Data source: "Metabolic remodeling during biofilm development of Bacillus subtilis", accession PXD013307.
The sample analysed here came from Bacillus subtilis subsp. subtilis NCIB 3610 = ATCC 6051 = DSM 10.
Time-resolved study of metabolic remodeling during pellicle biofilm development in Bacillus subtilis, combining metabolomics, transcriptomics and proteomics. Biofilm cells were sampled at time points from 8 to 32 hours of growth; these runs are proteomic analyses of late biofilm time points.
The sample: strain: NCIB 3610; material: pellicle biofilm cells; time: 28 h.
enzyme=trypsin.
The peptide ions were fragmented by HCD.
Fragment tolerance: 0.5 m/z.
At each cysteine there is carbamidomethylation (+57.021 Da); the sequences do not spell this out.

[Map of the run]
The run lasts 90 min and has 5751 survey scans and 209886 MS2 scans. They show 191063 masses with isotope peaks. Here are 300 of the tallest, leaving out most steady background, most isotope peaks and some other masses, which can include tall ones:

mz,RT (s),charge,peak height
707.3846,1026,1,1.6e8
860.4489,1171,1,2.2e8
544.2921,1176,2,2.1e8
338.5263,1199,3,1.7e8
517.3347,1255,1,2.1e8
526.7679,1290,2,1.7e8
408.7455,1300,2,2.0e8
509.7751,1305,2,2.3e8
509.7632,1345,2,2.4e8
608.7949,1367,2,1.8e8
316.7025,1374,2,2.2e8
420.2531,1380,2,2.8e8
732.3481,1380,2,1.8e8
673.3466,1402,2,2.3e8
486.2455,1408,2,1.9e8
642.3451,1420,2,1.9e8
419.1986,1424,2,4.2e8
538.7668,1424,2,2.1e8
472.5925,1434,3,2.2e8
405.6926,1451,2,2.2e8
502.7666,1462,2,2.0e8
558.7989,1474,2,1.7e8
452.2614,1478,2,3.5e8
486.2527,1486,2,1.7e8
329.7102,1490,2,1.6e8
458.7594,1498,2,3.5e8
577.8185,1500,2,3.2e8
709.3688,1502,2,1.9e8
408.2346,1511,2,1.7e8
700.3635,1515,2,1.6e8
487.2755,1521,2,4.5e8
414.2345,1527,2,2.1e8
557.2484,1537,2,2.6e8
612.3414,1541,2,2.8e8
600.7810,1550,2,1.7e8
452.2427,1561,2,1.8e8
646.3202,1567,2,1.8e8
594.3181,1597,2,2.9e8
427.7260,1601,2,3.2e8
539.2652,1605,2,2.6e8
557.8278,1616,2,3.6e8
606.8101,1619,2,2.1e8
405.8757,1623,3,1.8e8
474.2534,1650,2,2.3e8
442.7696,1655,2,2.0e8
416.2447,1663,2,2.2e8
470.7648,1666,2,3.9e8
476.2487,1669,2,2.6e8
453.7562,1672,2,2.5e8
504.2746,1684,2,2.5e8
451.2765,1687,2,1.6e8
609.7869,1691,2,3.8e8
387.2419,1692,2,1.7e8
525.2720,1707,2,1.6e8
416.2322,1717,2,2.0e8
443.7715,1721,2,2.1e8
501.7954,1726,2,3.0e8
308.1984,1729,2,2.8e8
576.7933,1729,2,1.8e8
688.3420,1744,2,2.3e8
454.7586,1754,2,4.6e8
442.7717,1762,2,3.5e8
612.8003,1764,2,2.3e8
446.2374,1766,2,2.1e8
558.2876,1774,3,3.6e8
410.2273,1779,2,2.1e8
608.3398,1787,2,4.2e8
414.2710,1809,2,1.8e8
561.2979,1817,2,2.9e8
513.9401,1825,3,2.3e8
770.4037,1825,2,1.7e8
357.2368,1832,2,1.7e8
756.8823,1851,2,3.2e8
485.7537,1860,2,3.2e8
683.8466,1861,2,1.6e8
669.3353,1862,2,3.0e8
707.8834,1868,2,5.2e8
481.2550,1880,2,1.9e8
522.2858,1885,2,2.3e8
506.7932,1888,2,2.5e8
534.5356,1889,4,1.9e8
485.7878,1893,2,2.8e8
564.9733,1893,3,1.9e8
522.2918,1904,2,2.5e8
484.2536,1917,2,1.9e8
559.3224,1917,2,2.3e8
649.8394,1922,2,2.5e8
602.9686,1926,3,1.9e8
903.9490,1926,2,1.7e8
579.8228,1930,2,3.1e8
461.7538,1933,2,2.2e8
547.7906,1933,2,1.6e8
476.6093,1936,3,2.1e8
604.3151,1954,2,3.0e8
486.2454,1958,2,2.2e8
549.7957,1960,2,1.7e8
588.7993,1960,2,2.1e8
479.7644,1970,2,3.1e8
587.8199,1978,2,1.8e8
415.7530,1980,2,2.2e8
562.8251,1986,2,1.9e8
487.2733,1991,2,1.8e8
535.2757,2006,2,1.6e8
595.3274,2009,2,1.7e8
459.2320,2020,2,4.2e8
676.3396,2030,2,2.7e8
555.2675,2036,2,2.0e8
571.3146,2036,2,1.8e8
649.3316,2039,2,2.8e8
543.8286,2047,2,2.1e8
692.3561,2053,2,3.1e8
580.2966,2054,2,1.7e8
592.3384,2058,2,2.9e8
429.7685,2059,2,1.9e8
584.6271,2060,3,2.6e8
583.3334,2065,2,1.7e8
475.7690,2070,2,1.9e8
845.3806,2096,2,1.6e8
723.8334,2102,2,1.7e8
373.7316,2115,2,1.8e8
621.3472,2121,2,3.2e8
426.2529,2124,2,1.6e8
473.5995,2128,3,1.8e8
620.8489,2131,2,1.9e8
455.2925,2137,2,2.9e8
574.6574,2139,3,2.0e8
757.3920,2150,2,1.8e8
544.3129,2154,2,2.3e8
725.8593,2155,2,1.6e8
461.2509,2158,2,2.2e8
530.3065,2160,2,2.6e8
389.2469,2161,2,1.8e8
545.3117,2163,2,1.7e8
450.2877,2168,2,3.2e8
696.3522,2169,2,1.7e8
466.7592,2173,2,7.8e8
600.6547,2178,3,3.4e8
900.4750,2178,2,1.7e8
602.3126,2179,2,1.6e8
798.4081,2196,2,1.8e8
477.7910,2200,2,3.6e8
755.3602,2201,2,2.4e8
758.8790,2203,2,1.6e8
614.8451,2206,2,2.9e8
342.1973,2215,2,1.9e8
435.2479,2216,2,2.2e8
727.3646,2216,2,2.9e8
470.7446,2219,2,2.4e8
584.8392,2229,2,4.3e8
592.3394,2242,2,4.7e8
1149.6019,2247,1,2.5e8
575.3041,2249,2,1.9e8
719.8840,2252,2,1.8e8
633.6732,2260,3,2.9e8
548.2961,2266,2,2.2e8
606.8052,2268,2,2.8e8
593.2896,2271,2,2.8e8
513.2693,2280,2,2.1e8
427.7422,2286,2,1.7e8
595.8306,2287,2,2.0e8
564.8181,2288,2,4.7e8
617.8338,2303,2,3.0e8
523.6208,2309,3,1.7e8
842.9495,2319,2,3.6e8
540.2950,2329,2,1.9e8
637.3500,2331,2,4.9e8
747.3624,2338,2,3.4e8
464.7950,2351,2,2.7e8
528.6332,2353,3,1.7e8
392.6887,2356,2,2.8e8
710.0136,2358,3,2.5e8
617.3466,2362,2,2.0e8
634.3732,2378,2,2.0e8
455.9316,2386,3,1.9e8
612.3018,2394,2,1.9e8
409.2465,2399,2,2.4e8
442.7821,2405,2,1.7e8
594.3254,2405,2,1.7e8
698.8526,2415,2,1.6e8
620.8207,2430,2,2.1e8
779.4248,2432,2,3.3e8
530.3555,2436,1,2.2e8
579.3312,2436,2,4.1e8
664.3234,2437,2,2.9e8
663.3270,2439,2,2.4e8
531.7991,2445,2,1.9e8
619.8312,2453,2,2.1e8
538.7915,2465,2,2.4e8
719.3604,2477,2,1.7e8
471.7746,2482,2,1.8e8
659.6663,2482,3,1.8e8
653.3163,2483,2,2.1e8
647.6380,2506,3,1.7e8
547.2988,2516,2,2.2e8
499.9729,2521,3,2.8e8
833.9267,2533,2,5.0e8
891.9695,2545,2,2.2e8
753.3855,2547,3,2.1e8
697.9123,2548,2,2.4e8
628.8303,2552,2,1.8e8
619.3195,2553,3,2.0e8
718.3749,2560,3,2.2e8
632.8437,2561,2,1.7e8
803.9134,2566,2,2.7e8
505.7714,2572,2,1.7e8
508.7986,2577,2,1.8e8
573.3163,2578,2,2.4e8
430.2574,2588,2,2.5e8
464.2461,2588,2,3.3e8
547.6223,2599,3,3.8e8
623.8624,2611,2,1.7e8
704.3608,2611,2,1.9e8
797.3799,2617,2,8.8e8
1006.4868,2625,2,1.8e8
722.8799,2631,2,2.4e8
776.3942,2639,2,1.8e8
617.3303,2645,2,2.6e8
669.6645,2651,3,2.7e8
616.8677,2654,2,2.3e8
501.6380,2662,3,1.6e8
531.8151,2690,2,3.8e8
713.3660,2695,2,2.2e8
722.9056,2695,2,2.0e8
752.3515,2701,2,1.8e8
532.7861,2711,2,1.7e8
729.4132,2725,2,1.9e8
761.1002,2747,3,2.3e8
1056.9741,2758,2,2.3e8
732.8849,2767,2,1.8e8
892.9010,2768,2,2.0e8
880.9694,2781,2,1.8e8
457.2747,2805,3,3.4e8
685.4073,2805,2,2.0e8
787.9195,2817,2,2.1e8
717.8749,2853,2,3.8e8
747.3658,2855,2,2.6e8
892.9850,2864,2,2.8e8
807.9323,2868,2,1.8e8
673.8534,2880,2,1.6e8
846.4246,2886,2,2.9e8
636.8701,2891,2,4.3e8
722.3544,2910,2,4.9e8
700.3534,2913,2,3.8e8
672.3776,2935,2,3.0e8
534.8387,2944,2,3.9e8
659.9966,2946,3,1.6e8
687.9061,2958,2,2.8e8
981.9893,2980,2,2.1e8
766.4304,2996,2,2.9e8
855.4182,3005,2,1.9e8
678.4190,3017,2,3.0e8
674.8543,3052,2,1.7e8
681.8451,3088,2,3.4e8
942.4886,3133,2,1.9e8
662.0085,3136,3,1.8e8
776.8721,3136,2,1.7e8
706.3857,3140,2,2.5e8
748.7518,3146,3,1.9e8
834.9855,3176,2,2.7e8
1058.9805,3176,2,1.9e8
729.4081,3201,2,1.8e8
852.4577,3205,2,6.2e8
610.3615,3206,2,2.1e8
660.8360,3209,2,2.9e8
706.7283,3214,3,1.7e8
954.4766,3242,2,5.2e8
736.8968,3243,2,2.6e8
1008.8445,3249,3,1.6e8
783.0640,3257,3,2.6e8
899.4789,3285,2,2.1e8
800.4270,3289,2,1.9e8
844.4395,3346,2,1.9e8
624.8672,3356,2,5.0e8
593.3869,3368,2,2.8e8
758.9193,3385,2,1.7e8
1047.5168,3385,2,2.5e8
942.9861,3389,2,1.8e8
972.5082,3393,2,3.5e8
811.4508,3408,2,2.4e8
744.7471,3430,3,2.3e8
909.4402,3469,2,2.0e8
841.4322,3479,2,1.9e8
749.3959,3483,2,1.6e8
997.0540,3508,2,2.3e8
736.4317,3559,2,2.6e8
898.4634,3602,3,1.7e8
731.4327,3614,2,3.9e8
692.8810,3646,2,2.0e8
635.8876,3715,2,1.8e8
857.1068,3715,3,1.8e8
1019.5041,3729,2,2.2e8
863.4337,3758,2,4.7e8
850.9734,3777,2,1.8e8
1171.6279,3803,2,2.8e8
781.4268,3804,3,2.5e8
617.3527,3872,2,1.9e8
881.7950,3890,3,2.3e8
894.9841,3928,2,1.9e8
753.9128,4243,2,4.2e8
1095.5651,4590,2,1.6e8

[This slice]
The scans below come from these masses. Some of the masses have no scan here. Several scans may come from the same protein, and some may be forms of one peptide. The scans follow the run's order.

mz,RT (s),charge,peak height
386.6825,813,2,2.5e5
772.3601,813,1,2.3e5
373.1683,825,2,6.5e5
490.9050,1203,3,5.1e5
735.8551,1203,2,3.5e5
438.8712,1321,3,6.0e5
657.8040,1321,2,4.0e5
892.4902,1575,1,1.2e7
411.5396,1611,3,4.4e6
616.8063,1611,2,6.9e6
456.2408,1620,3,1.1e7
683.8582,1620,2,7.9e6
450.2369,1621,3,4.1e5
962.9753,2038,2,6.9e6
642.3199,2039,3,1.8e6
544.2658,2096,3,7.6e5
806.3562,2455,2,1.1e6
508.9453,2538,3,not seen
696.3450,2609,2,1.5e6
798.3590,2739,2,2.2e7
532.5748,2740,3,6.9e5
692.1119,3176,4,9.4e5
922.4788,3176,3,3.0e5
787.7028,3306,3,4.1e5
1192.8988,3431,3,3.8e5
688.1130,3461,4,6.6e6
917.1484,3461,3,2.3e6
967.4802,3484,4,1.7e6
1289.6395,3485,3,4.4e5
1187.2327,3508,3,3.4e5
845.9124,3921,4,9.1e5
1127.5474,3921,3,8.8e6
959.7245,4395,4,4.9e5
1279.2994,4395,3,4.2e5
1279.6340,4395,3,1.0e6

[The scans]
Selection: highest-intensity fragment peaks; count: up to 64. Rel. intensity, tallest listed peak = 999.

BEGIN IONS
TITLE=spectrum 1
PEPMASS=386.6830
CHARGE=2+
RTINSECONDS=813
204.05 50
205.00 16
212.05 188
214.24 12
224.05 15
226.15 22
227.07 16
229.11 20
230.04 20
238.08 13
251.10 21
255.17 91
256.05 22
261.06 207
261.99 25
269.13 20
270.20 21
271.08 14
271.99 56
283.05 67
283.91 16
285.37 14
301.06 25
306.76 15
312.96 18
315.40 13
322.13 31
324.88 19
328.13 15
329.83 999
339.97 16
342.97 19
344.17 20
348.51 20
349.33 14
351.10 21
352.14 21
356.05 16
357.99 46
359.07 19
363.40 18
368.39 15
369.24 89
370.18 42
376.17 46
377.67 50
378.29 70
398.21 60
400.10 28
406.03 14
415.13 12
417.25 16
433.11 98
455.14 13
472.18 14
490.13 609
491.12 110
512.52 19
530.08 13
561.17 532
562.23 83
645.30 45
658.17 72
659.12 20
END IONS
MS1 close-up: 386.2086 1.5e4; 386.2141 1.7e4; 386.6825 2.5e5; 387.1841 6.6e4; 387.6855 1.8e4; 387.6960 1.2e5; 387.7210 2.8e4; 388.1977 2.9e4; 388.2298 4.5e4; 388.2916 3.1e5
Annotation: 204.05 (y2) | 261.06 (y3) | 376.17 (y4) | 433.11 (y5) | 490.13 (y6) | 561.17 (y7) | 658.17 (y8) | 329.83 (y8++) | 212.05 (b3) | 283.05 (b4) | 322.13 (b5-H2O) | 255.17 (a4) | 377.67 (prec-H2O++) | 491.12 (y6 isotope) | 562.23 (y7 isotope) | 659.12 (y8 isotope)
Best match: GGPAGGDGGK
Chance of being right: 99%
Other contenders: none
Source protein: GTPase Obg (obg, P20964)

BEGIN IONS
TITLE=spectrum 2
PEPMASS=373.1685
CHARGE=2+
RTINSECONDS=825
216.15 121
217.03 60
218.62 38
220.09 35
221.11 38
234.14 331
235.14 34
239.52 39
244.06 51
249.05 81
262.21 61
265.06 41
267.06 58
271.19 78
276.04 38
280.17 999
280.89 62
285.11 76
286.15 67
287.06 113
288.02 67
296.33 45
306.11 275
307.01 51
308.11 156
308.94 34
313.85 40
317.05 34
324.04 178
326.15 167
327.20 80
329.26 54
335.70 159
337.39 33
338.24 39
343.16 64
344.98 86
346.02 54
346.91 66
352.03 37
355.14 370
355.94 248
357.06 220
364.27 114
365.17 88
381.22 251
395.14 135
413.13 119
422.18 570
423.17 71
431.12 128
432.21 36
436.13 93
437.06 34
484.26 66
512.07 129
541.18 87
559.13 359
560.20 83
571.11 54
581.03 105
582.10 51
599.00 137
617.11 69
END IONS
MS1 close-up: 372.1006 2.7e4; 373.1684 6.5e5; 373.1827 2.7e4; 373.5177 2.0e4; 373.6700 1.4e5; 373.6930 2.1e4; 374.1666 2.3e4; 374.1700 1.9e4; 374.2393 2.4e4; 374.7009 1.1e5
Annotation: 234.14 (y2) | 422.18 (y4) | 559.13 (y5) | 280.17 (y5++) | 324.04 (b3) | 381.22 (b4) | 512.07 (b5) | 599.00 (b6) | 216.15 (y2-H2O) | 541.18 (y5-H2O) | 306.11 (b3-H2O) | 364.27 (prec-H2O++) | 423.17 (y4 isotope) | 560.20 (y5 isotope)
Best match: GEHGMSK
Chance of being right: 99%
Other contenders: none
Source protein: GTPase Obg (obg, P20964)

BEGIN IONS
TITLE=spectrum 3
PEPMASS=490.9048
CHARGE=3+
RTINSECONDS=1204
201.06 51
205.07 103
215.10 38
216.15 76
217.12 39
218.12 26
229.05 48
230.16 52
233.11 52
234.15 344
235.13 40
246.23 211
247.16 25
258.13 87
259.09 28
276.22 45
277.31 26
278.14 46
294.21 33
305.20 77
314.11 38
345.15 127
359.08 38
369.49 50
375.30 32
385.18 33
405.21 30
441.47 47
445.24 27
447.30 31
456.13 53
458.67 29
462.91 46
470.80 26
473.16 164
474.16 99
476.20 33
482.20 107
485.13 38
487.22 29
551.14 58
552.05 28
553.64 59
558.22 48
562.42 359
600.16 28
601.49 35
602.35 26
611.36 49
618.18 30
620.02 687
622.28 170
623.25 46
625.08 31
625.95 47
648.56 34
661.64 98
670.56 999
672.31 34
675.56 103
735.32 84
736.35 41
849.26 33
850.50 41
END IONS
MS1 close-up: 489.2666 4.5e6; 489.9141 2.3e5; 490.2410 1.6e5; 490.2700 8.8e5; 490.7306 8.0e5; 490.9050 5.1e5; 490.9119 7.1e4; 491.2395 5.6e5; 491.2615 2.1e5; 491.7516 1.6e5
Annotation: 562.42 (y9++) | 620.02 (y10++) | 670.56 (y11++) | 233.11 (b2) | 205.07 (a2) | 661.64 (y11-H2O++ or y11-NH3++)
Best match: MTDFSRDESVKR
Chance of being right: 90%
Other contenders: none
Source protein: GTPase Obg (obg, P20964)

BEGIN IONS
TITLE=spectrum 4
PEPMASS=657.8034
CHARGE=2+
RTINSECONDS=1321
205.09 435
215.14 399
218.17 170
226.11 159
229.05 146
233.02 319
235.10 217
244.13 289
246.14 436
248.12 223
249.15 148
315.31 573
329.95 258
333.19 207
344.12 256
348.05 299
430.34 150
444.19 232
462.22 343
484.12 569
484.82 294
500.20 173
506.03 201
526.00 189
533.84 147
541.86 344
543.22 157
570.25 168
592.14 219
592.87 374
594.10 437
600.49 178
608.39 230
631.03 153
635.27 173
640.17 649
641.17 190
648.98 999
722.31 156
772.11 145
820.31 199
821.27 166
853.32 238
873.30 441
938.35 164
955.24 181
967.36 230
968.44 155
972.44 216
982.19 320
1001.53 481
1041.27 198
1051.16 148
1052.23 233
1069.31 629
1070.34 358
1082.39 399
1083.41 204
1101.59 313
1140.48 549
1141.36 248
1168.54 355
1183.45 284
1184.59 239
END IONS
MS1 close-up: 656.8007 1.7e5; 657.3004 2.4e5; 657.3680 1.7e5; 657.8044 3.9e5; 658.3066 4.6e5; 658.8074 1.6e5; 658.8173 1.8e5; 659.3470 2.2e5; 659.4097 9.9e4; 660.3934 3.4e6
Against scan 3, this peptide measures about 156.10 Da lighter. Recurring here: scan 3's b2. Shifted by that mass, divided by the ion's charge: that scan's y9++ to 484.12 (y8++ here), y10++ to 541.86 (y9++ here), y11++ to 592.14 (y10++ here).
Annotation: 246.14 (y2) | 333.19 (y3) | 462.22 (y4) | 820.31 (y7) | 967.36 (y8) | 484.12 (y8++) | 1082.39 (y9) | 541.86 (y9++) | 1183.45 (y10) | 592.14 (y10++) | 233.02 (b2) | 348.05 (b3) | 853.32 (b7) | 982.19 (b8) | 1069.31 (b9) | 1168.54 (b10) | 229.05 (y2-NH3) | 444.19 (y4-H2O) | 329.95 (b3-H2O) | 1052.23 (b9-NH3) | 205.09 (a2) | 648.98 (prec-H2O++) | 968.44 (y8 isotope) | 1070.34 (b9 isotope) | 1083.41 (y9 isotope) | 1184.59 (y10 isotope)
Best match: MTDFSRDESVK
Chance of being right: 99%
Other contenders: none
Source protein: GTPase Obg (obg, P20964)

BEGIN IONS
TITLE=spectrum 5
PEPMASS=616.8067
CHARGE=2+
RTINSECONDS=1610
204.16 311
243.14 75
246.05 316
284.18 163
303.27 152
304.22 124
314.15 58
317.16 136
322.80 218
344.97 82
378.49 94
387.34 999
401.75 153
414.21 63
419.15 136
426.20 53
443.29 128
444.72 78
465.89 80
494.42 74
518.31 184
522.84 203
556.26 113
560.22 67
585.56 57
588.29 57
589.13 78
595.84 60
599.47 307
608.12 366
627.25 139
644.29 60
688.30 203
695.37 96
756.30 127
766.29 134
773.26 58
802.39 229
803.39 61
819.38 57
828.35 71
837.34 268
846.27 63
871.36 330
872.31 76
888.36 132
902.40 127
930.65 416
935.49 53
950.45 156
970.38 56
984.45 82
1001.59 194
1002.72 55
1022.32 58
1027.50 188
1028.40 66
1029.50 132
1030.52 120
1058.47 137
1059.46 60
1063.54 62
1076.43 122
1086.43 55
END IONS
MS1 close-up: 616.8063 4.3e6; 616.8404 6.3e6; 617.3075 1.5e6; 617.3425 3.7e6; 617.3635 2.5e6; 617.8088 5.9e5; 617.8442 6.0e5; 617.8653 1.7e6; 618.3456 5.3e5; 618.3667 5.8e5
Annotation: 644.29 (y5) | 322.80 (y5++) | 387.34 (y6++) | 888.36 (y7) | 444.72 (y7++) | 494.42 (y8++) | 522.84 (y9++) | 588.29 (y10++) | 246.05 (b3) | 344.97 (b4) | 589.13 (b6) | 1058.47 (b10) | 443.29 (y3-NH3) | 556.26 (y4-NH3) | 627.25 (y5-NH3) | 871.36 (y7-NH3) | 970.38 (y8-NH3) | 1027.50 (y9-NH3) | 317.16 (a4) | 756.30 (y6-NH3 or b8-NH3) | 608.12 (prec-H2O++) | 872.31 (y7-NH3 isotope) | 1028.40 (y9-NH3 isotope) | 1059.46 (b10 isotope)
Best match: GMGVDEALRER
Chance of being right: 99%
Other contenders: none
Source protein: GTPase Obg (obg, P20964)

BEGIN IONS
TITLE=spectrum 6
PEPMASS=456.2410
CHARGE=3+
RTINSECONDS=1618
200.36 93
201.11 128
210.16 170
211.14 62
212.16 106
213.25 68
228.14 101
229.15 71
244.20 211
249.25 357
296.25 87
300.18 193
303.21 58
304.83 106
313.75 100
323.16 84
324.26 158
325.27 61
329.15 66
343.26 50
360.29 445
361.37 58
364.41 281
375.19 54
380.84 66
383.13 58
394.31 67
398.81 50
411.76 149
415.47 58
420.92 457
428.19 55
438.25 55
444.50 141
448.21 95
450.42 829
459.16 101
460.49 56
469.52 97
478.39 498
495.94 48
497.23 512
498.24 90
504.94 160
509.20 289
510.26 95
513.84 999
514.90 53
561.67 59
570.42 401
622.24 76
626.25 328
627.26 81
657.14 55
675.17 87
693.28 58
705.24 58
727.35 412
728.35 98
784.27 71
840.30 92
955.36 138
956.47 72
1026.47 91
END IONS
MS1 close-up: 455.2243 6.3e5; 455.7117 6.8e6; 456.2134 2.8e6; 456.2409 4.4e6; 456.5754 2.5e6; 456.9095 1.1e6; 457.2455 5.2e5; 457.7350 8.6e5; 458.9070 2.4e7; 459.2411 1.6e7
Annotation: 303.21 (y2) | 360.29 (y3) | 497.23 (y4) | 249.25 (y4++) | 626.25 (y5) | 727.35 (y6) | 364.41 (y6++) | 840.30 (y7) | 420.92 (y7++) | 955.36 (y8) | 478.39 (y8++) | 1026.47 (y9) | 513.84 (y9++) | 570.42 (y10++) | 228.14 (b2) | 411.76 (y7-H2O++) | 210.16 (b2-H2O) | 323.16 (b3-H2O) | 324.26 (b3-NH3) | 394.31 (b4-H2O) | 509.20 (b5-H2O) | 450.42 (prec-H2O+++) | 361.37 (y3 isotope) | 498.24 (y4 isotope) | 627.26 (y5 isotope) | 728.35 (y6 isotope) | 956.47 (y8 isotope)
Best match: QVIADLTEHGQR
Chance of being right: 99%
Other contenders: none
Source protein: GTPase Obg (obg, P20964)

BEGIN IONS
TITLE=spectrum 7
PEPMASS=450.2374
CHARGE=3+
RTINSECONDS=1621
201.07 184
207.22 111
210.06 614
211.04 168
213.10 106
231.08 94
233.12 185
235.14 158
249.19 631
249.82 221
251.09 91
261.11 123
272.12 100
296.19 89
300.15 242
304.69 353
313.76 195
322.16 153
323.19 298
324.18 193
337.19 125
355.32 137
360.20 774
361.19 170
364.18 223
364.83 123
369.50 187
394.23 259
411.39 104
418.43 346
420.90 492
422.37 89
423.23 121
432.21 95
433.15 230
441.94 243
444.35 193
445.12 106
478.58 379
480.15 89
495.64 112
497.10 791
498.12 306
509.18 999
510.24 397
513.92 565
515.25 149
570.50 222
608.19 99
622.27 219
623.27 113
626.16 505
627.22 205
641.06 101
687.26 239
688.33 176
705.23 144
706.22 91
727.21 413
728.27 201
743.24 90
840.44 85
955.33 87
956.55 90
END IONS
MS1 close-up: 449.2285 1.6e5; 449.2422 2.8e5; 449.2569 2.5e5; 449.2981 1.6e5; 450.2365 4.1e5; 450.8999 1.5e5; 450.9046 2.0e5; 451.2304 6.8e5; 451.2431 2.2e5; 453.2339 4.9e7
Annotation: none made
Best match: not identified

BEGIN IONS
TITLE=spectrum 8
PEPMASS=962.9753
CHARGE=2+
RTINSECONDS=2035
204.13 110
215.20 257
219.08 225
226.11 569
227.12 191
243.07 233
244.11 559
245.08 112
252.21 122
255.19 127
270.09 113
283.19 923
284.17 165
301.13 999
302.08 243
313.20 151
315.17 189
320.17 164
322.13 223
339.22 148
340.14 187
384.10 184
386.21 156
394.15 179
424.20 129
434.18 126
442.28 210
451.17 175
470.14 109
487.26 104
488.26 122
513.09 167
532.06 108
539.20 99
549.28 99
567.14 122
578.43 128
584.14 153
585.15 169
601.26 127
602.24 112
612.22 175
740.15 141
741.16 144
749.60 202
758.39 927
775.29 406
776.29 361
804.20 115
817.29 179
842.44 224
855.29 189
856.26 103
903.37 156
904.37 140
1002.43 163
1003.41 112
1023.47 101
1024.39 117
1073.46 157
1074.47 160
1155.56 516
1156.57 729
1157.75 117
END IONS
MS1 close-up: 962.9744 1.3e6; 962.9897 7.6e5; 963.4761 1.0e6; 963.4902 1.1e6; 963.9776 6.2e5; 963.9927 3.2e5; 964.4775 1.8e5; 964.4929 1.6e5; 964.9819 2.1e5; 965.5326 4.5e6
Annotation: 204.13 (y2) | 301.13 (y3) | 487.26 (y5) | 601.26 (y6) | 817.29 (y8) | 1155.56 (y11) | 578.43 (y11++) | 219.08 (b2) | 320.17 (b3) | 488.26 (b5) | 283.19 (y3-H2O) | 585.15 (b6-NH3) | 470.14 (b5-H2O or y5-NH3) | 584.14 (b6-H2O or y6-NH3)
Best match: FATPANPAPQLSENGEPGK
Chance of being right: 99%
Other contenders: none
Source protein: GTPase Obg (obg, P20964)

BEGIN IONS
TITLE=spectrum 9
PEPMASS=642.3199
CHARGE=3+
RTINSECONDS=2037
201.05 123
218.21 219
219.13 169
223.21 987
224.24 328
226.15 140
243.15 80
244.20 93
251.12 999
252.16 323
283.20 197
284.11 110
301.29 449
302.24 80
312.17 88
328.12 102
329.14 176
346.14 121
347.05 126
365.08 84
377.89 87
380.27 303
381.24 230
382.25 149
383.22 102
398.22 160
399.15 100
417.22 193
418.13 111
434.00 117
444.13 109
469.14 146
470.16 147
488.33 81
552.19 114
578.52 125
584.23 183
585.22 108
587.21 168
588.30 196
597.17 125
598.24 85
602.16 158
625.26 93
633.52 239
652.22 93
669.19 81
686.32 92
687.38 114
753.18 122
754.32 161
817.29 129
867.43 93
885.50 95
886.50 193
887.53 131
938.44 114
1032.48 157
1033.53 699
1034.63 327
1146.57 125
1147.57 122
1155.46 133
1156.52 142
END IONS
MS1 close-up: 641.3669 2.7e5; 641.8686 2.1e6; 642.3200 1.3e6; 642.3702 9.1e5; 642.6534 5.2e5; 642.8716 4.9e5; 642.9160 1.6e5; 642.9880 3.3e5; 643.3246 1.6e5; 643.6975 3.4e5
The same neutral mass as scan 8, at another charge and at about the same time. Shared peaks include that scan's b5, y3, y8, y11 and y11++.
Annotation: 301.29 (y3) | 817.29 (y8) | 1155.46 (y11) | 578.52 (y11++) | 417.22 (b4) | 488.33 (b5) | 602.16 (b6) | 867.43 (b9) | 283.20 (y3-H2O) | 201.05 (b2-H2O) | 470.16 (b5-H2O or y5-NH3) | 584.23 (y6-NH3 or b6-H2O)
Best match: FATPANPAPQLSENGEPGK
Chance of being right: 99%
Other contenders: none
Source protein: GTPase Obg (obg, P20964)

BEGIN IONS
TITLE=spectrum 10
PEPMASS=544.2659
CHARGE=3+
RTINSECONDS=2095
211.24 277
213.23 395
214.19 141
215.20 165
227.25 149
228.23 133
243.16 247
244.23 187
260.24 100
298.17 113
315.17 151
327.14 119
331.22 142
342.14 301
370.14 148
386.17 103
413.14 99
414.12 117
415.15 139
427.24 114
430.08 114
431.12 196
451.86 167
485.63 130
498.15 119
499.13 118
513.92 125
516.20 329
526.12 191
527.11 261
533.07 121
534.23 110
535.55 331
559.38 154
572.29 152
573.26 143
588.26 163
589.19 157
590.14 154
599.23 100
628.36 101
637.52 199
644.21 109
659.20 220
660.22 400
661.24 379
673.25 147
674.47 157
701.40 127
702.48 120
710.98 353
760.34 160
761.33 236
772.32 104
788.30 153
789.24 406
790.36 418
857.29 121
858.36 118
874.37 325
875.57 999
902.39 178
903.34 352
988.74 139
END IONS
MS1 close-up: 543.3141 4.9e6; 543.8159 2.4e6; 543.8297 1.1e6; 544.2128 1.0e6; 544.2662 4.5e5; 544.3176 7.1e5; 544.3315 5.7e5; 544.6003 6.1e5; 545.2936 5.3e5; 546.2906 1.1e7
Annotation: 588.26 (y10++) | 760.34 (y13++) | 243.16 (b2) | 644.21 (b6 or y5)
Best match: [Gln->pyro-Glu]-QMRGMGVDEALRER
Chance of being right: 90%
Other contenders: none
Source protein: GTPase Obg (obg, P20964)

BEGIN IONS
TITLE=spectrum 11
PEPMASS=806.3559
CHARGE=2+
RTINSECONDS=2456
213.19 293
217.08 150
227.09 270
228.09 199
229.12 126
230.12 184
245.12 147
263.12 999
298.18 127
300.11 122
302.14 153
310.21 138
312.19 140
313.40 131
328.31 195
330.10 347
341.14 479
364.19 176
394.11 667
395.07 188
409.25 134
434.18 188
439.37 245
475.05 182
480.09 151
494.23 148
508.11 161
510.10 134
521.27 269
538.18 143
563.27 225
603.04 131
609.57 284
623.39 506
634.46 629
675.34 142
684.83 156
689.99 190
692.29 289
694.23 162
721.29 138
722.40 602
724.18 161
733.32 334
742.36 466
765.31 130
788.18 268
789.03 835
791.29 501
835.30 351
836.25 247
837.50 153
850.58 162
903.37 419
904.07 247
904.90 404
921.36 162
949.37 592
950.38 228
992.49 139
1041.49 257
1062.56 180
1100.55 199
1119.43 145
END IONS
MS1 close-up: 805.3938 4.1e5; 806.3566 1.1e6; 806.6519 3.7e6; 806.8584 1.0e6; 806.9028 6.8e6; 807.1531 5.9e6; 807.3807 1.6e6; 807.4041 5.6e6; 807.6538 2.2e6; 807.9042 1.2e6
Annotation: 494.23 (y4) | 721.29 (y6) | 850.58 (y7) | 921.36 (y8) | 992.49 (y9) | 675.34 (y12++) | 733.32 (y13++) | 263.12 (b2) | 394.11 (b3) | 245.12 (b2-H2O) | 1100.55 (b10-H2O) | 395.07 (b3 isotope)
Best match: M[Oxidation]DMPEAAENLEAFK
Chance of being right: 98%
Other contenders: none
Source protein: GTPase Obg (obg, P20964)

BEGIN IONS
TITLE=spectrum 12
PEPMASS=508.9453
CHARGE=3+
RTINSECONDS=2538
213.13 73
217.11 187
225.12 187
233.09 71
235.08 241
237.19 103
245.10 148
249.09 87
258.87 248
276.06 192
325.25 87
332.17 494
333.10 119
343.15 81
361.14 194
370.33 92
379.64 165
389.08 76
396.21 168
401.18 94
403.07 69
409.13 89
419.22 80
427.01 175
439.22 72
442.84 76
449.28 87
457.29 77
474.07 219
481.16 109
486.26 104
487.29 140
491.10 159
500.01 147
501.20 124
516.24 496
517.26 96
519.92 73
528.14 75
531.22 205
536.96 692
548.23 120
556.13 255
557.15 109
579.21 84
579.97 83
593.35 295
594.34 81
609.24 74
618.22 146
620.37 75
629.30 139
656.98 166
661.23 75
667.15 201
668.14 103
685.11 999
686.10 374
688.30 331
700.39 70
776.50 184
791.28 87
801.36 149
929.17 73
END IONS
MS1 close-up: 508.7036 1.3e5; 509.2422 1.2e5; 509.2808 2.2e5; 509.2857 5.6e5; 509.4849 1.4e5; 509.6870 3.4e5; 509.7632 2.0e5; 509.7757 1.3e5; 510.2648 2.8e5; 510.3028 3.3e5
Annotation: 361.14 (y3) | 474.07 (y4) | 531.22 (y5) | 618.22 (y6) | 656.98 (y12++) | 213.13 (b2) | 449.28 (b4) | 225.12 (b4++) | 548.23 (b5) | 661.23 (b6) | 776.50 (b7) | 343.15 (y3-H2O) | 457.29 (y4-NH3)
Best match: VIVHVIDMSGLEGR
Chance of being right: 99%
Other contenders: none
Source protein: GTPase Obg (obg, P20964)

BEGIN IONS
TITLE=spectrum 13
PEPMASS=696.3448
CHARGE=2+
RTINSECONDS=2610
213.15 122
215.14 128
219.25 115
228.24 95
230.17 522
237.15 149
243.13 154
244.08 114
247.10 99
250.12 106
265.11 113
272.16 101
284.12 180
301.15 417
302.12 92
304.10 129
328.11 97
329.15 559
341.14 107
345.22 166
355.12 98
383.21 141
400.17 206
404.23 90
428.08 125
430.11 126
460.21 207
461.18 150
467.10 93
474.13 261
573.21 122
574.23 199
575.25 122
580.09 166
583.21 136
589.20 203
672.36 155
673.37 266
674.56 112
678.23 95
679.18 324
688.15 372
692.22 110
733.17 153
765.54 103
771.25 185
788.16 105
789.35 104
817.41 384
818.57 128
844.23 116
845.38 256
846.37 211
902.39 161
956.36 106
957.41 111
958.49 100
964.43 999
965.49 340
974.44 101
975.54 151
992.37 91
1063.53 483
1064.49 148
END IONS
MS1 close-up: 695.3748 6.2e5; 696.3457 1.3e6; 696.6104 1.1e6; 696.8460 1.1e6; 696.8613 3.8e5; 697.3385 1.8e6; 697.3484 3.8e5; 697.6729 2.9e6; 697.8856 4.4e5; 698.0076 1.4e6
Annotation: 345.22 (y3) | 589.20 (y5) | 817.41 (y7) | 964.43 (y8) | 1063.53 (y9) | 230.17 (b3) | 329.15 (b4) | 428.08 (b5) | 301.15 (a4) | 400.17 (a5) | 818.57 (y7 isotope) | 965.49 (y8 isotope) | 1064.49 (y9 isotope)
Best match: GGDVVFEVDEGLR
Chance of being right: 99%
Other contenders: none
Source protein: GTPase Obg (obg, P20964)

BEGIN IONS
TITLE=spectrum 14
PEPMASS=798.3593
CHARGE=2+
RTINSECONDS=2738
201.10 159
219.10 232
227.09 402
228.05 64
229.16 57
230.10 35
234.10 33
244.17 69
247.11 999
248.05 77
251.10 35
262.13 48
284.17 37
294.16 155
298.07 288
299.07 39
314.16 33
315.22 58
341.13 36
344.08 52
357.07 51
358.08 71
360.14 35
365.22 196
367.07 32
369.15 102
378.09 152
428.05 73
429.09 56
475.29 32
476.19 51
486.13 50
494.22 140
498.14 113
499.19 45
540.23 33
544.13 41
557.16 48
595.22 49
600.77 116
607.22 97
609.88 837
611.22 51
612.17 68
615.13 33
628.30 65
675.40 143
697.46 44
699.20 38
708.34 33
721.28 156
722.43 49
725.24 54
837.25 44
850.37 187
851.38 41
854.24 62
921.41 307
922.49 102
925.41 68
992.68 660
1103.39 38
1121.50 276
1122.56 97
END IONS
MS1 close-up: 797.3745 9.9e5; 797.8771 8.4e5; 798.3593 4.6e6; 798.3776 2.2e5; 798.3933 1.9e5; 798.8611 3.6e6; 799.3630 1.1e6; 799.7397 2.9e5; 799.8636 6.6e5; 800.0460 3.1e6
Compared with scan 11, this peptide measures about 15.99 Da lighter. The peaks in common include that scan's y4, y6, y7, y8 and y9. Shifted by that mass: that scan's b2 to 247.11, b3 to 378.09.
Annotation: 294.16 (y2) | 365.22 (y3) | 494.22 (y4) | 607.22 (y5) | 721.28 (y6) | 850.37 (y7) | 921.41 (y8) | 992.68 (y9) | 1121.50 (y10) | 609.88 (y11++) | 247.11 (b2) | 378.09 (b3) | 475.29 (b4) | 476.19 (y4-H2O) | 600.77 (y11-H2O++) | 360.14 (b3-H2O) | 219.10 (a2) | 675.40 (y12++ or b6) | 722.43 (y6 isotope) | 851.38 (y7 isotope) | 922.49 (y8 isotope) | 1122.56 (y10 isotope)
Best match: MDMPEAAENLEAFK
Chance of being right: 99%
Other contenders: none
Source protein: GTPase Obg (obg, P20964)

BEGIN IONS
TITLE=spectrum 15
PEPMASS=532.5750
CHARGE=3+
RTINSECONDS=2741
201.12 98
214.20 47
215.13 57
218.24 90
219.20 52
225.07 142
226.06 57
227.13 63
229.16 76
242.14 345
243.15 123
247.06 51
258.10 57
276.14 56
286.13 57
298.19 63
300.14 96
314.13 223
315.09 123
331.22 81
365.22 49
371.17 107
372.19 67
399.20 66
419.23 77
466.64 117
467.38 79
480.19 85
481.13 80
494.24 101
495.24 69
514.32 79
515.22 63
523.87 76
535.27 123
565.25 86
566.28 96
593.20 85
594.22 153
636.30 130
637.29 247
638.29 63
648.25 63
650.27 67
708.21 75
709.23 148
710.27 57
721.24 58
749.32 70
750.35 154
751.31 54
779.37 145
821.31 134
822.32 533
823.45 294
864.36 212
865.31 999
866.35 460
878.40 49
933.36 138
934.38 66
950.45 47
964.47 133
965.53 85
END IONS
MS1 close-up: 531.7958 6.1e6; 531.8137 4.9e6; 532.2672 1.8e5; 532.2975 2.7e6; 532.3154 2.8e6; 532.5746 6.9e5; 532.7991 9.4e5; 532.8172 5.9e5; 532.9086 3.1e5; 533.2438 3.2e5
The same neutral mass as scan 14, at another charge and at about the same time. The peaks in common include scan 14's b2, y3, y4 and y6.
Annotation: 365.22 (y3) | 494.24 (y4) | 721.24 (y6) | 247.06 (b2) | 276.14 (y2-H2O) | 229.16 (b2-H2O)
Best match: MDMPEAAENLEAFK
Chance of being right: 90%
Other contenders: none
Source protein: GTPase Obg (obg, P20964)

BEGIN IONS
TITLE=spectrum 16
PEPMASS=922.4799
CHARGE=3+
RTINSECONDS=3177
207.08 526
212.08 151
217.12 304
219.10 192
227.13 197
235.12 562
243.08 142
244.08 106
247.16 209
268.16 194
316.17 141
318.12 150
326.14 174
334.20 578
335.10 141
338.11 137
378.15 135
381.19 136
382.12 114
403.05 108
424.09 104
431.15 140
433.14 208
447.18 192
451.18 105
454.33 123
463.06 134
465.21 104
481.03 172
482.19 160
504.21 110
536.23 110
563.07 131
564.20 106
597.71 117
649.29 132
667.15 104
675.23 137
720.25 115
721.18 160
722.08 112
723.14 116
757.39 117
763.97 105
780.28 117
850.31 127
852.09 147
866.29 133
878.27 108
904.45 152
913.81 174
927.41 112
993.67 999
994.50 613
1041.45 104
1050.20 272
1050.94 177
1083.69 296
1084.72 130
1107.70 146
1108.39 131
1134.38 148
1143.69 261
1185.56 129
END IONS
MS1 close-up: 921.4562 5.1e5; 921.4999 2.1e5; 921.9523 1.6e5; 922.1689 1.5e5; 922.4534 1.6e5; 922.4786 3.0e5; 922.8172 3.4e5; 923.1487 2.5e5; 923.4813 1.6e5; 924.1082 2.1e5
Annotation: 757.39 (y6) | 927.41 (y8) | 1083.69 (y10) | 536.23 (y15+++) | 993.67 (y19++) | 1050.20 (y20++) | 1107.70 (y21++) | 235.12 (b2) | 334.20 (b3) | 667.15 (b6) | 780.28 (b7) | 217.12 (b2-H2O) | 316.17 (b3-H2O) | 649.29 (b6-H2O) | 207.08 (a2) | 1084.72 (y10 isotope)
Best match: SFVM[Oxidation]ADLPGLIEGAHQGVGLGHQFLR
Chance of being right: 90%
Other contenders: none
Source protein: GTPase Obg (obg, P20964)

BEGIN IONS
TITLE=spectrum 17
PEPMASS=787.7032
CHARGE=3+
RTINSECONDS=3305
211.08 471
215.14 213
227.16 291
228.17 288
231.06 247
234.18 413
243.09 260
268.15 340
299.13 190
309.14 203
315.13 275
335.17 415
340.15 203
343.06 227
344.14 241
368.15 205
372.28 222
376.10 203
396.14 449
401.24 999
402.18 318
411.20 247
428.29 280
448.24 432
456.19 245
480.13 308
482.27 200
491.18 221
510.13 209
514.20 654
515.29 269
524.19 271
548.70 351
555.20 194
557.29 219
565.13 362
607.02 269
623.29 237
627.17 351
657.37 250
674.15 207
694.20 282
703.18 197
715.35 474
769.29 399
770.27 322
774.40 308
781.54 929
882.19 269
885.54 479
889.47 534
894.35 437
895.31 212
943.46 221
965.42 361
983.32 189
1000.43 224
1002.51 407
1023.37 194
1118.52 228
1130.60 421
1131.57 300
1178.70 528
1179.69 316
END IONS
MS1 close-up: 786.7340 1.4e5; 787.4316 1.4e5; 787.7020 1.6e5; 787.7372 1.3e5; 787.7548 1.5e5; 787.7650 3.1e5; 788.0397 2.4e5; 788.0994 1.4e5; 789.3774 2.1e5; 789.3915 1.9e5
Annotation: 565.13 (y4) | 694.20 (y5) | 894.35 (y7) | 1023.37 (y8) | 376.10 (b3) | 491.18 (b4) | 769.29 (b6) | 882.19 (b7) | 983.32 (b8) | 548.70 (b9++) | 895.31 (y7 isotope)
Best match: DPYDDYLTINQELSEYNLR
Chance of being right: 99%
Other contenders: none
Source protein: GTPase Obg (obg, P20964)

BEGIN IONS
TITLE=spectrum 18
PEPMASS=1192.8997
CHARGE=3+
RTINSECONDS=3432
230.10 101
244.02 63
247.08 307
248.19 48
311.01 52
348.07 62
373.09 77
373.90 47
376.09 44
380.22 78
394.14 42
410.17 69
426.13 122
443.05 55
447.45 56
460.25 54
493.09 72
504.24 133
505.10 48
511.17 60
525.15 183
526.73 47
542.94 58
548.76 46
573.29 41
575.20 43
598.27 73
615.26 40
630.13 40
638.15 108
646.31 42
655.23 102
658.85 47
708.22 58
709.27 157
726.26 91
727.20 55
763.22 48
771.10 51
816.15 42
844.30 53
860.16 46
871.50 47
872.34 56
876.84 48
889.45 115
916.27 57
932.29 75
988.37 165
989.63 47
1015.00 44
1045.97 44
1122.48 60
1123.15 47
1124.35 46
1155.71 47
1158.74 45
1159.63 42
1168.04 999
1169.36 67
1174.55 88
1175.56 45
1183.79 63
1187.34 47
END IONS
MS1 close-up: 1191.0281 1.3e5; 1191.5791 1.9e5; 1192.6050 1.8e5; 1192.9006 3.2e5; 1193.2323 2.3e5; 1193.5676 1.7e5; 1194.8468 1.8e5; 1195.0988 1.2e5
Annotation: 504.24 (y4) | 1122.48 (y10) | 988.37 (y18++) | 1168.04 (y21++) | 247.08 (b2) | 410.17 (b3) | 511.17 (b4) | 230.10 (b2-NH3) | 505.10 (y4 isotope)
Best match: VM[Oxidation]YTMENEEVPFNITRDPDGVFVLSGDSLER picked at isotope +1
Chance of being right: 65%
Other contenders: VM[Oxidation]YTMENEEVPFN[Deamidated]ITRDPDGVFVLSGDSLER (20%)
Source protein: GTPase Obg (obg, P20964)

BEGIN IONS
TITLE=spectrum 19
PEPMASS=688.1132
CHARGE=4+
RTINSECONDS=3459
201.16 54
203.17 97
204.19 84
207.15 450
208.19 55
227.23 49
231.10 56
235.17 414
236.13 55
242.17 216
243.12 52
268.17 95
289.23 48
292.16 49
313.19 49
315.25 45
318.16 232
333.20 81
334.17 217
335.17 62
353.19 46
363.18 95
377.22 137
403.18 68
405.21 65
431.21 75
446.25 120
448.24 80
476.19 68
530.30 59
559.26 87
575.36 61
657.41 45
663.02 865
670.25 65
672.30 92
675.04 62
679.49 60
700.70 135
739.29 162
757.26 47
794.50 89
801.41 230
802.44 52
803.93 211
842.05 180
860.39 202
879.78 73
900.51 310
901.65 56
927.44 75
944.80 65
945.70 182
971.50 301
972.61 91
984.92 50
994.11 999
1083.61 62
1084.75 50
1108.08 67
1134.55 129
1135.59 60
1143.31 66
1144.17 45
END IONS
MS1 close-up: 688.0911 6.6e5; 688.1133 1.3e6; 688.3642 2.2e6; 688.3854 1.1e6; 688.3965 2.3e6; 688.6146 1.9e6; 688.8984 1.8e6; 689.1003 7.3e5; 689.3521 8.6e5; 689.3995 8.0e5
Against scan 16, this peptide measures about 15.99 Da lighter. The peaks in common include scan 16's b2, b3, y8 and y10.
Annotation: 927.44 (y8) | 1083.61 (y10) | 675.04 (y12++) | 860.39 (y16++) | 663.02 (y19+++) | 1143.31 (y22++) | 235.17 (b2) | 334.17 (b3) | 794.50 (y15-H2O++) | 900.51 (b9-H2O) | 207.15 (a2) | 700.70 (y20+++ or y5) | 901.65 (b9-H2O isotope) | 1084.75 (y10 isotope)
Best match: SFVMADLPGLIEGAHQGVGLGHQFLR
Chance of being right: 99%
Other contenders: none
Source protein: GTPase Obg (obg, P20964)

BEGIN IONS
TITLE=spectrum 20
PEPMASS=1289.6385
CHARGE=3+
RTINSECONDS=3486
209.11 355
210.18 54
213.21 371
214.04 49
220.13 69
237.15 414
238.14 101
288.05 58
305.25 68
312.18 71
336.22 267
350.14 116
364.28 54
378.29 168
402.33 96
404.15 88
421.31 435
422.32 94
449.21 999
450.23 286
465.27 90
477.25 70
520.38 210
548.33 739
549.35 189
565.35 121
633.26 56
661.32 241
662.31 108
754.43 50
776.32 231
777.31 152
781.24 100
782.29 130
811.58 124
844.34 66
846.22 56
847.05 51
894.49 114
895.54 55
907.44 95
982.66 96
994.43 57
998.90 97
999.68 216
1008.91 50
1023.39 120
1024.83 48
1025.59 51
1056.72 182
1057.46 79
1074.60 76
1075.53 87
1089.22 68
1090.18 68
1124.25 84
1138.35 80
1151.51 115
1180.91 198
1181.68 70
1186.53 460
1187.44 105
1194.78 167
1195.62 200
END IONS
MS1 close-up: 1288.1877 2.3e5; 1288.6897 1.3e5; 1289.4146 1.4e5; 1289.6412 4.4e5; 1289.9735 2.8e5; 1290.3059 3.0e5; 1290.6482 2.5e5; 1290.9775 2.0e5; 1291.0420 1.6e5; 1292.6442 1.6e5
Against scan 17, this peptide measures about 1505.81 Da heavier. Shared peaks include scan 17's y4, y7 and y8.
Annotation: 288.05 (y2) | 402.33 (y3) | 565.35 (y4) | 781.24 (y6) | 894.49 (y7) | 1023.39 (y8) | 1151.51 (y9) | 1180.91 (y19++) | 213.21 (b2) | 312.18 (b3) | 449.21 (b4) | 548.33 (b5) | 661.32 (b6) | 776.32 (b7) | 907.44 (b8) | 994.43 (b9) | 811.58 (b15++) | 998.90 (b18++) | 1056.72 (b19++) | 1138.35 (b20++) | 1194.78 (b21++) | 421.31 (a4) | 520.38 (a5) | 450.23 (b4 isotope) | 549.35 (b5 isotope) | 662.31 (b6 isotope) | 895.54 (y7 isotope)
Best match: VIVHVIDMSGLEGRDPYDDYLTINQELSEYNLR
Chance of being right: 99%
Other contenders: none
Source protein: GTPase Obg (obg, P20964)

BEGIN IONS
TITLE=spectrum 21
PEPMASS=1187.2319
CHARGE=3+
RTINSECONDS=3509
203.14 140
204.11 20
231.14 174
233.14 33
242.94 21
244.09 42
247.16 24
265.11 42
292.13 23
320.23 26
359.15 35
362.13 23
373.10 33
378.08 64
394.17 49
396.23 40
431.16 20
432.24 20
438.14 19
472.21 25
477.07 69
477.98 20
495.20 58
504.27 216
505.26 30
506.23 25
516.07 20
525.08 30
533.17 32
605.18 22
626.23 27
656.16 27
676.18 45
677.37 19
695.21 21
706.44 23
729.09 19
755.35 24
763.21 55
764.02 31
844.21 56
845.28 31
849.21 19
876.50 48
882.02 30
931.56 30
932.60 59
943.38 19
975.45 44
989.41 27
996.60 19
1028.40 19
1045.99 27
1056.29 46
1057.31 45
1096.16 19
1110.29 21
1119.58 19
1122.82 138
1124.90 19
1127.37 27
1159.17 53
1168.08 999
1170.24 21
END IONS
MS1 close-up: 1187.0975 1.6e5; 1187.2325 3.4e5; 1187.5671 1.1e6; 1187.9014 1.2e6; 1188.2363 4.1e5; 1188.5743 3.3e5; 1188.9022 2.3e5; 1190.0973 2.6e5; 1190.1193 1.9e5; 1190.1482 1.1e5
Annotation: 504.27 (y4) | 876.50 (y8) | 975.45 (y9) | 1122.82 (y10) | 1168.08 (y21++) | 231.14 (b2) | 394.17 (b3) | 495.20 (b4) | 626.23 (b5) | 755.35 (b6) | 1127.37 (b9) | 1170.24 (b20++) | 203.14 (a2) | 505.26 (y4 isotope)
Best match: VMYTMENEEVPFNITRDPDGVFVLSGDSLER
Chance of being right: 99%
Other contenders: none
Source protein: GTPase Obg (obg, P20964)

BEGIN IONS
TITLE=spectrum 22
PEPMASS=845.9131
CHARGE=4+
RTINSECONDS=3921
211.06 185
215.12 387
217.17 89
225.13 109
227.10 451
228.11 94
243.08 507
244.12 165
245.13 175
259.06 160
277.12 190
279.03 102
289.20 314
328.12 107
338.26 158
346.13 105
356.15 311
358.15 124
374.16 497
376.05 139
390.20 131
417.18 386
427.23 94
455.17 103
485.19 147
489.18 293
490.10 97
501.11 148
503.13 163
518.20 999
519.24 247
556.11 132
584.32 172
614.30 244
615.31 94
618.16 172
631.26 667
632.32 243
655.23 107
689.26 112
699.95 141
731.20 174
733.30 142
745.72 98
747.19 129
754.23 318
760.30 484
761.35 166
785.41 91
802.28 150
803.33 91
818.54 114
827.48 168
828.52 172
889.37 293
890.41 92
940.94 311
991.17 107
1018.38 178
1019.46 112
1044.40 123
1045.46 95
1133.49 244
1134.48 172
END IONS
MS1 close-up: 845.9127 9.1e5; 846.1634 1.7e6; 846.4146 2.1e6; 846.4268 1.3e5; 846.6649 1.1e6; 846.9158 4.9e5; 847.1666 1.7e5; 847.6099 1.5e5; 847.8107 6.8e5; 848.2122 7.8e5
Annotation: 289.20 (y2) | 417.18 (y3) | 518.20 (y4) | 631.26 (y5) | 760.30 (y6) | 889.37 (y7) | 1018.38 (y8) | 1133.49 (y9) | 827.48 (y13++) | 991.17 (y16++) | 243.08 (b2) | 356.15 (b3) | 503.13 (b4) | 802.28 (b7) | 1044.40 (b9) | 485.19 (b4-H2O) | 215.12 (a2) | 328.12 (a3) | 614.30 (b5-H2O or y5-NH3) | 519.24 (y4 isotope) | 761.35 (y6 isotope) | 803.33 (b7 isotope) | 890.41 (y7 isotope) | 1019.46 (y8 isotope) | 1045.46 (b9 isotope) | 1134.48 (y9 isotope)
Best match: ELLFEVANQLENTPEFPLYDEEELTQNR
Chance of being right: 99%
Other contenders: none
Source protein: GTPase Obg (obg, P20964)

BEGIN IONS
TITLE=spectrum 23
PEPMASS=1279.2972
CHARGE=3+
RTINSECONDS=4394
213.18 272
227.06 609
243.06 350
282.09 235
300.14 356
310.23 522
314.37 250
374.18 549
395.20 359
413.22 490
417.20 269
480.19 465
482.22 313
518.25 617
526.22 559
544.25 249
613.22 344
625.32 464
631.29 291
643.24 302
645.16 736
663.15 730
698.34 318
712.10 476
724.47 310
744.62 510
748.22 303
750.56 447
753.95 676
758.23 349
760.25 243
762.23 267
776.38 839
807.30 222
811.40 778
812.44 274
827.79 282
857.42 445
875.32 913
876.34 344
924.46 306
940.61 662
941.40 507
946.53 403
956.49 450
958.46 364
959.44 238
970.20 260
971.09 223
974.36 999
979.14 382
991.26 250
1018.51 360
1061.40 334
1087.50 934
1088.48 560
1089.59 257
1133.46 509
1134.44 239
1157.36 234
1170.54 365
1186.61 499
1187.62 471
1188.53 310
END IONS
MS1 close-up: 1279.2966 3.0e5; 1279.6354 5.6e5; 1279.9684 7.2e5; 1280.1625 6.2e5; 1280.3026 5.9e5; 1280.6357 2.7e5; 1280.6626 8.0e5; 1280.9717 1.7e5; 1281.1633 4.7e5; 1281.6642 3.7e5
Relative to scan 22, the neutral mass is about 455.25 Da heavier. The peaks in common include scan 22's y3, y4, y5, y6, y8, y9 and y16++. Moved by the same mass: scan 22's b2 to 698.34 (b6 here), b3 to 811.40 (b7 here), b4 to 958.46 (b8 here).
Annotation: 417.20 (y3) | 518.25 (y4) | 631.29 (y5) | 760.25 (y6) | 1018.51 (y8) | 1133.46 (y9) | 991.26 (y16++) | 300.14 (b3) | 698.34 (b6) | 811.40 (b7) | 958.46 (b8) | 1087.50 (b9) | 544.25 (b9++) | 1186.61 (b10) | 750.56 (b13++) | 807.30 (b14++) | 979.14 (b17++) | 282.09 (b3-H2O) | 970.20 (b17-H2O++) | 812.44 (b7 isotope) | 959.44 (b8 isotope) | 1088.48 (b9 isotope) | 1134.44 (y9 isotope) | 1187.62 (b10 isotope)
Best match: EGLRELLFEVANQLENTPEFPLYDEEELTQNR
Chance of being right: 99%
Other contenders: none
Source protein: GTPase Obg (obg, P20964)

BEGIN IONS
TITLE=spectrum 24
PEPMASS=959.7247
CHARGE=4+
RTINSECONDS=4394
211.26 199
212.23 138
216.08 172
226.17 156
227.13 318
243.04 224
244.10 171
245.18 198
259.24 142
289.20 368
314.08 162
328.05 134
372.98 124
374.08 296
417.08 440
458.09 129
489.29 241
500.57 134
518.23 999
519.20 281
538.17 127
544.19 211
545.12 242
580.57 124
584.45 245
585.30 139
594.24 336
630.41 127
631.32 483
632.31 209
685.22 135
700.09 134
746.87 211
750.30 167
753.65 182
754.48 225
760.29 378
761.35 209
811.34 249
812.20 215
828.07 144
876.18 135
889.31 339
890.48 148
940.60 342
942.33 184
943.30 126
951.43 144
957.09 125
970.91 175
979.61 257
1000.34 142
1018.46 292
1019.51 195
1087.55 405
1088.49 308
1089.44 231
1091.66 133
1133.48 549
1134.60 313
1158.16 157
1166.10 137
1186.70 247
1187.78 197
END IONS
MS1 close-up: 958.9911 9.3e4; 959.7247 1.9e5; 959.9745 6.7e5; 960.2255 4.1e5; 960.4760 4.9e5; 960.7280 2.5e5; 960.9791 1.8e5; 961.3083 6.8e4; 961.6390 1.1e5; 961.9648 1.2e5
The same neutral mass as scan 23, in a different charge state and at about the same time. Shared peaks include that scan's b10, b13++, y3, y4, y5, y6, y8 and y9.
Annotation: 289.20 (y2) | 417.08 (y3) | 518.23 (y4) | 631.32 (y5) | 760.29 (y6) | 889.31 (y7) | 1018.46 (y8) | 1133.48 (y9) | 811.34 (b7) | 1087.55 (b9) | 544.19 (b9++) | 1186.70 (b10) | 594.24 (b10++) | 750.30 (b13++) | 1000.34 (y8-H2O) | 940.60 (y15++ or b8-H2O) | 519.20 (y4 isotope) | 632.31 (y5 isotope) | 761.35 (y6 isotope) | 890.48 (y7 isotope) | 1019.51 (y8 isotope) | 1088.49 (b9 isotope) | 1134.60 (y9 isotope) | 1187.78 (b10 isotope)
Best match: EGLRELLFEVANQLENTPEFPLYDEEELTQNR
Chance of being right: 99%
Other contenders: none
Source protein: GTPase Obg (obg, P20964)

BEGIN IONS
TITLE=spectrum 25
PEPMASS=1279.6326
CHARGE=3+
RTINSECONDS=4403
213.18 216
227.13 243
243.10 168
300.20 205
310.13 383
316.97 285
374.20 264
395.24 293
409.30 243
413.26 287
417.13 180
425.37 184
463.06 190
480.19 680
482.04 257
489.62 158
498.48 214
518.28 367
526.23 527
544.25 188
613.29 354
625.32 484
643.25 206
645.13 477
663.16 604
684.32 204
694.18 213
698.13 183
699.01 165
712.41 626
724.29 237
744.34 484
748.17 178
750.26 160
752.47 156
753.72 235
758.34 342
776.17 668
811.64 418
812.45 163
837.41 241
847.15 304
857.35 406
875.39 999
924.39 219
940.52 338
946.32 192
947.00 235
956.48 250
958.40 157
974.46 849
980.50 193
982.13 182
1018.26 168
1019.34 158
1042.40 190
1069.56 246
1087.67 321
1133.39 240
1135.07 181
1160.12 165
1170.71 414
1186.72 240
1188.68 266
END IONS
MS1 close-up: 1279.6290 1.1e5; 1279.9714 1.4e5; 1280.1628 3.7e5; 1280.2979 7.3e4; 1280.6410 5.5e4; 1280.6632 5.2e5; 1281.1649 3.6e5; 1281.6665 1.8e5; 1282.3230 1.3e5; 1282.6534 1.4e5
Annotation: 417.13 (y3) | 518.28 (y4) | 1133.39 (y9) | 300.20 (b3) | 811.64 (b7) | 958.40 (b8) | 480.19 (b8++) | 1087.67 (b9) | 1186.72 (b10) | 1069.56 (b9-H2O) | 940.52 (y15++ or b8-H2O) | 812.45 (b7 isotope)
Best match: EGLRELLFEVANQLENTPEFPLYDEEELTQNR picked at isotope +1
Chance of being right: 85%
Other contenders: none
Source protein: GTPase Obg (obg, P20964)

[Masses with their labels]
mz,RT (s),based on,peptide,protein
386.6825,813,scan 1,GGPAGGDGGK,obg
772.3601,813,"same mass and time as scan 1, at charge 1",GGPAGGDGGK,obg
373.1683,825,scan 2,GEHGMSK,obg
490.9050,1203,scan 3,MTDFSRDESVKR,obg
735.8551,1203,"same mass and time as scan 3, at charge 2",MTDFSRDESVKR,obg
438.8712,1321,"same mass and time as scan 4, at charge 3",MTDFSRDESVK,obg
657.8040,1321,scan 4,MTDFSRDESVK,obg
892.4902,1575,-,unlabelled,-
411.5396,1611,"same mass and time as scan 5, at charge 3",GMGVDEALRER,obg
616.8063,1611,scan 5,GMGVDEALRER,obg
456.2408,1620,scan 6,QVIADLTEHGQR,obg
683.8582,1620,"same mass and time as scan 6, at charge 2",QVIADLTEHGQR,obg
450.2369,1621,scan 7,unlabelled,-
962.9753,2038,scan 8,FATPANPAPQLSENGEPGK,obg
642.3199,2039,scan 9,FATPANPAPQLSENGEPGK,obg
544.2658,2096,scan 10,[Gln->pyro-Glu]-QMRGMGVDEALRER,obg
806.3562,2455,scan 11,M[Oxidation]DMPEAAENLEAFK,obg
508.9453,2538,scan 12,VIVHVIDMSGLEGR,obg
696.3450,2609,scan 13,GGDVVFEVDEGLR,obg
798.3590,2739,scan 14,MDMPEAAENLEAFK,obg
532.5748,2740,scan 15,MDMPEAAENLEAFK,obg
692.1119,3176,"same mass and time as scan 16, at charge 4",SFVM[Oxidation]ADLPGLIEGAHQGVGLGHQFLR,obg
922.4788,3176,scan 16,SFVM[Oxidation]ADLPGLIEGAHQGVGLGHQFLR,obg
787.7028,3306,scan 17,DPYDDYLTINQELSEYNLR,obg
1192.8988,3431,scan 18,VM[Oxidation]YTMENEEVPFNITRDPDGVFVLSGDSLER picked at isotope +1 (uncertain),obg
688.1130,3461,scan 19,SFVMADLPGLIEGAHQGVGLGHQFLR,obg
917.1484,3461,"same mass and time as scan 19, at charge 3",SFVMADLPGLIEGAHQGVGLGHQFLR,obg
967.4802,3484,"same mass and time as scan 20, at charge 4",VIVHVIDMSGLEGRDPYDDYLTINQELSEYNLR,obg
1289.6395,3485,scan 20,VIVHVIDMSGLEGRDPYDDYLTINQELSEYNLR,obg
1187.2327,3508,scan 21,VMYTMENEEVPFNITRDPDGVFVLSGDSLER,obg
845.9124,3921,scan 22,ELLFEVANQLENTPEFPLYDEEELTQNR,obg
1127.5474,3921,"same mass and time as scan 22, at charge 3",ELLFEVANQLENTPEFPLYDEEELTQNR,obg
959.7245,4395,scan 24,EGLRELLFEVANQLENTPEFPLYDEEELTQNR,obg
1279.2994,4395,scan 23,EGLRELLFEVANQLENTPEFPLYDEEELTQNR,obg
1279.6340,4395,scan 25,EGLRELLFEVANQLENTPEFPLYDEEELTQNR picked at isotope +1,obg

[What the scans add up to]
- Scans 1, 2, 3, 4, 5, 6, 8, 9, 10, 11, 12, 13, 14, 15, 16, 17, 18, 19, 20, 21, 22, 23, 24 and 25: 17 peptides of GTPase Obg (obg, P20964). These scans cover residues 31-53, 69-75, 102-113, 129-147, 207-232, 239-271, 284-297, 315-377, 381-392 and 396-409 of its 428 residues.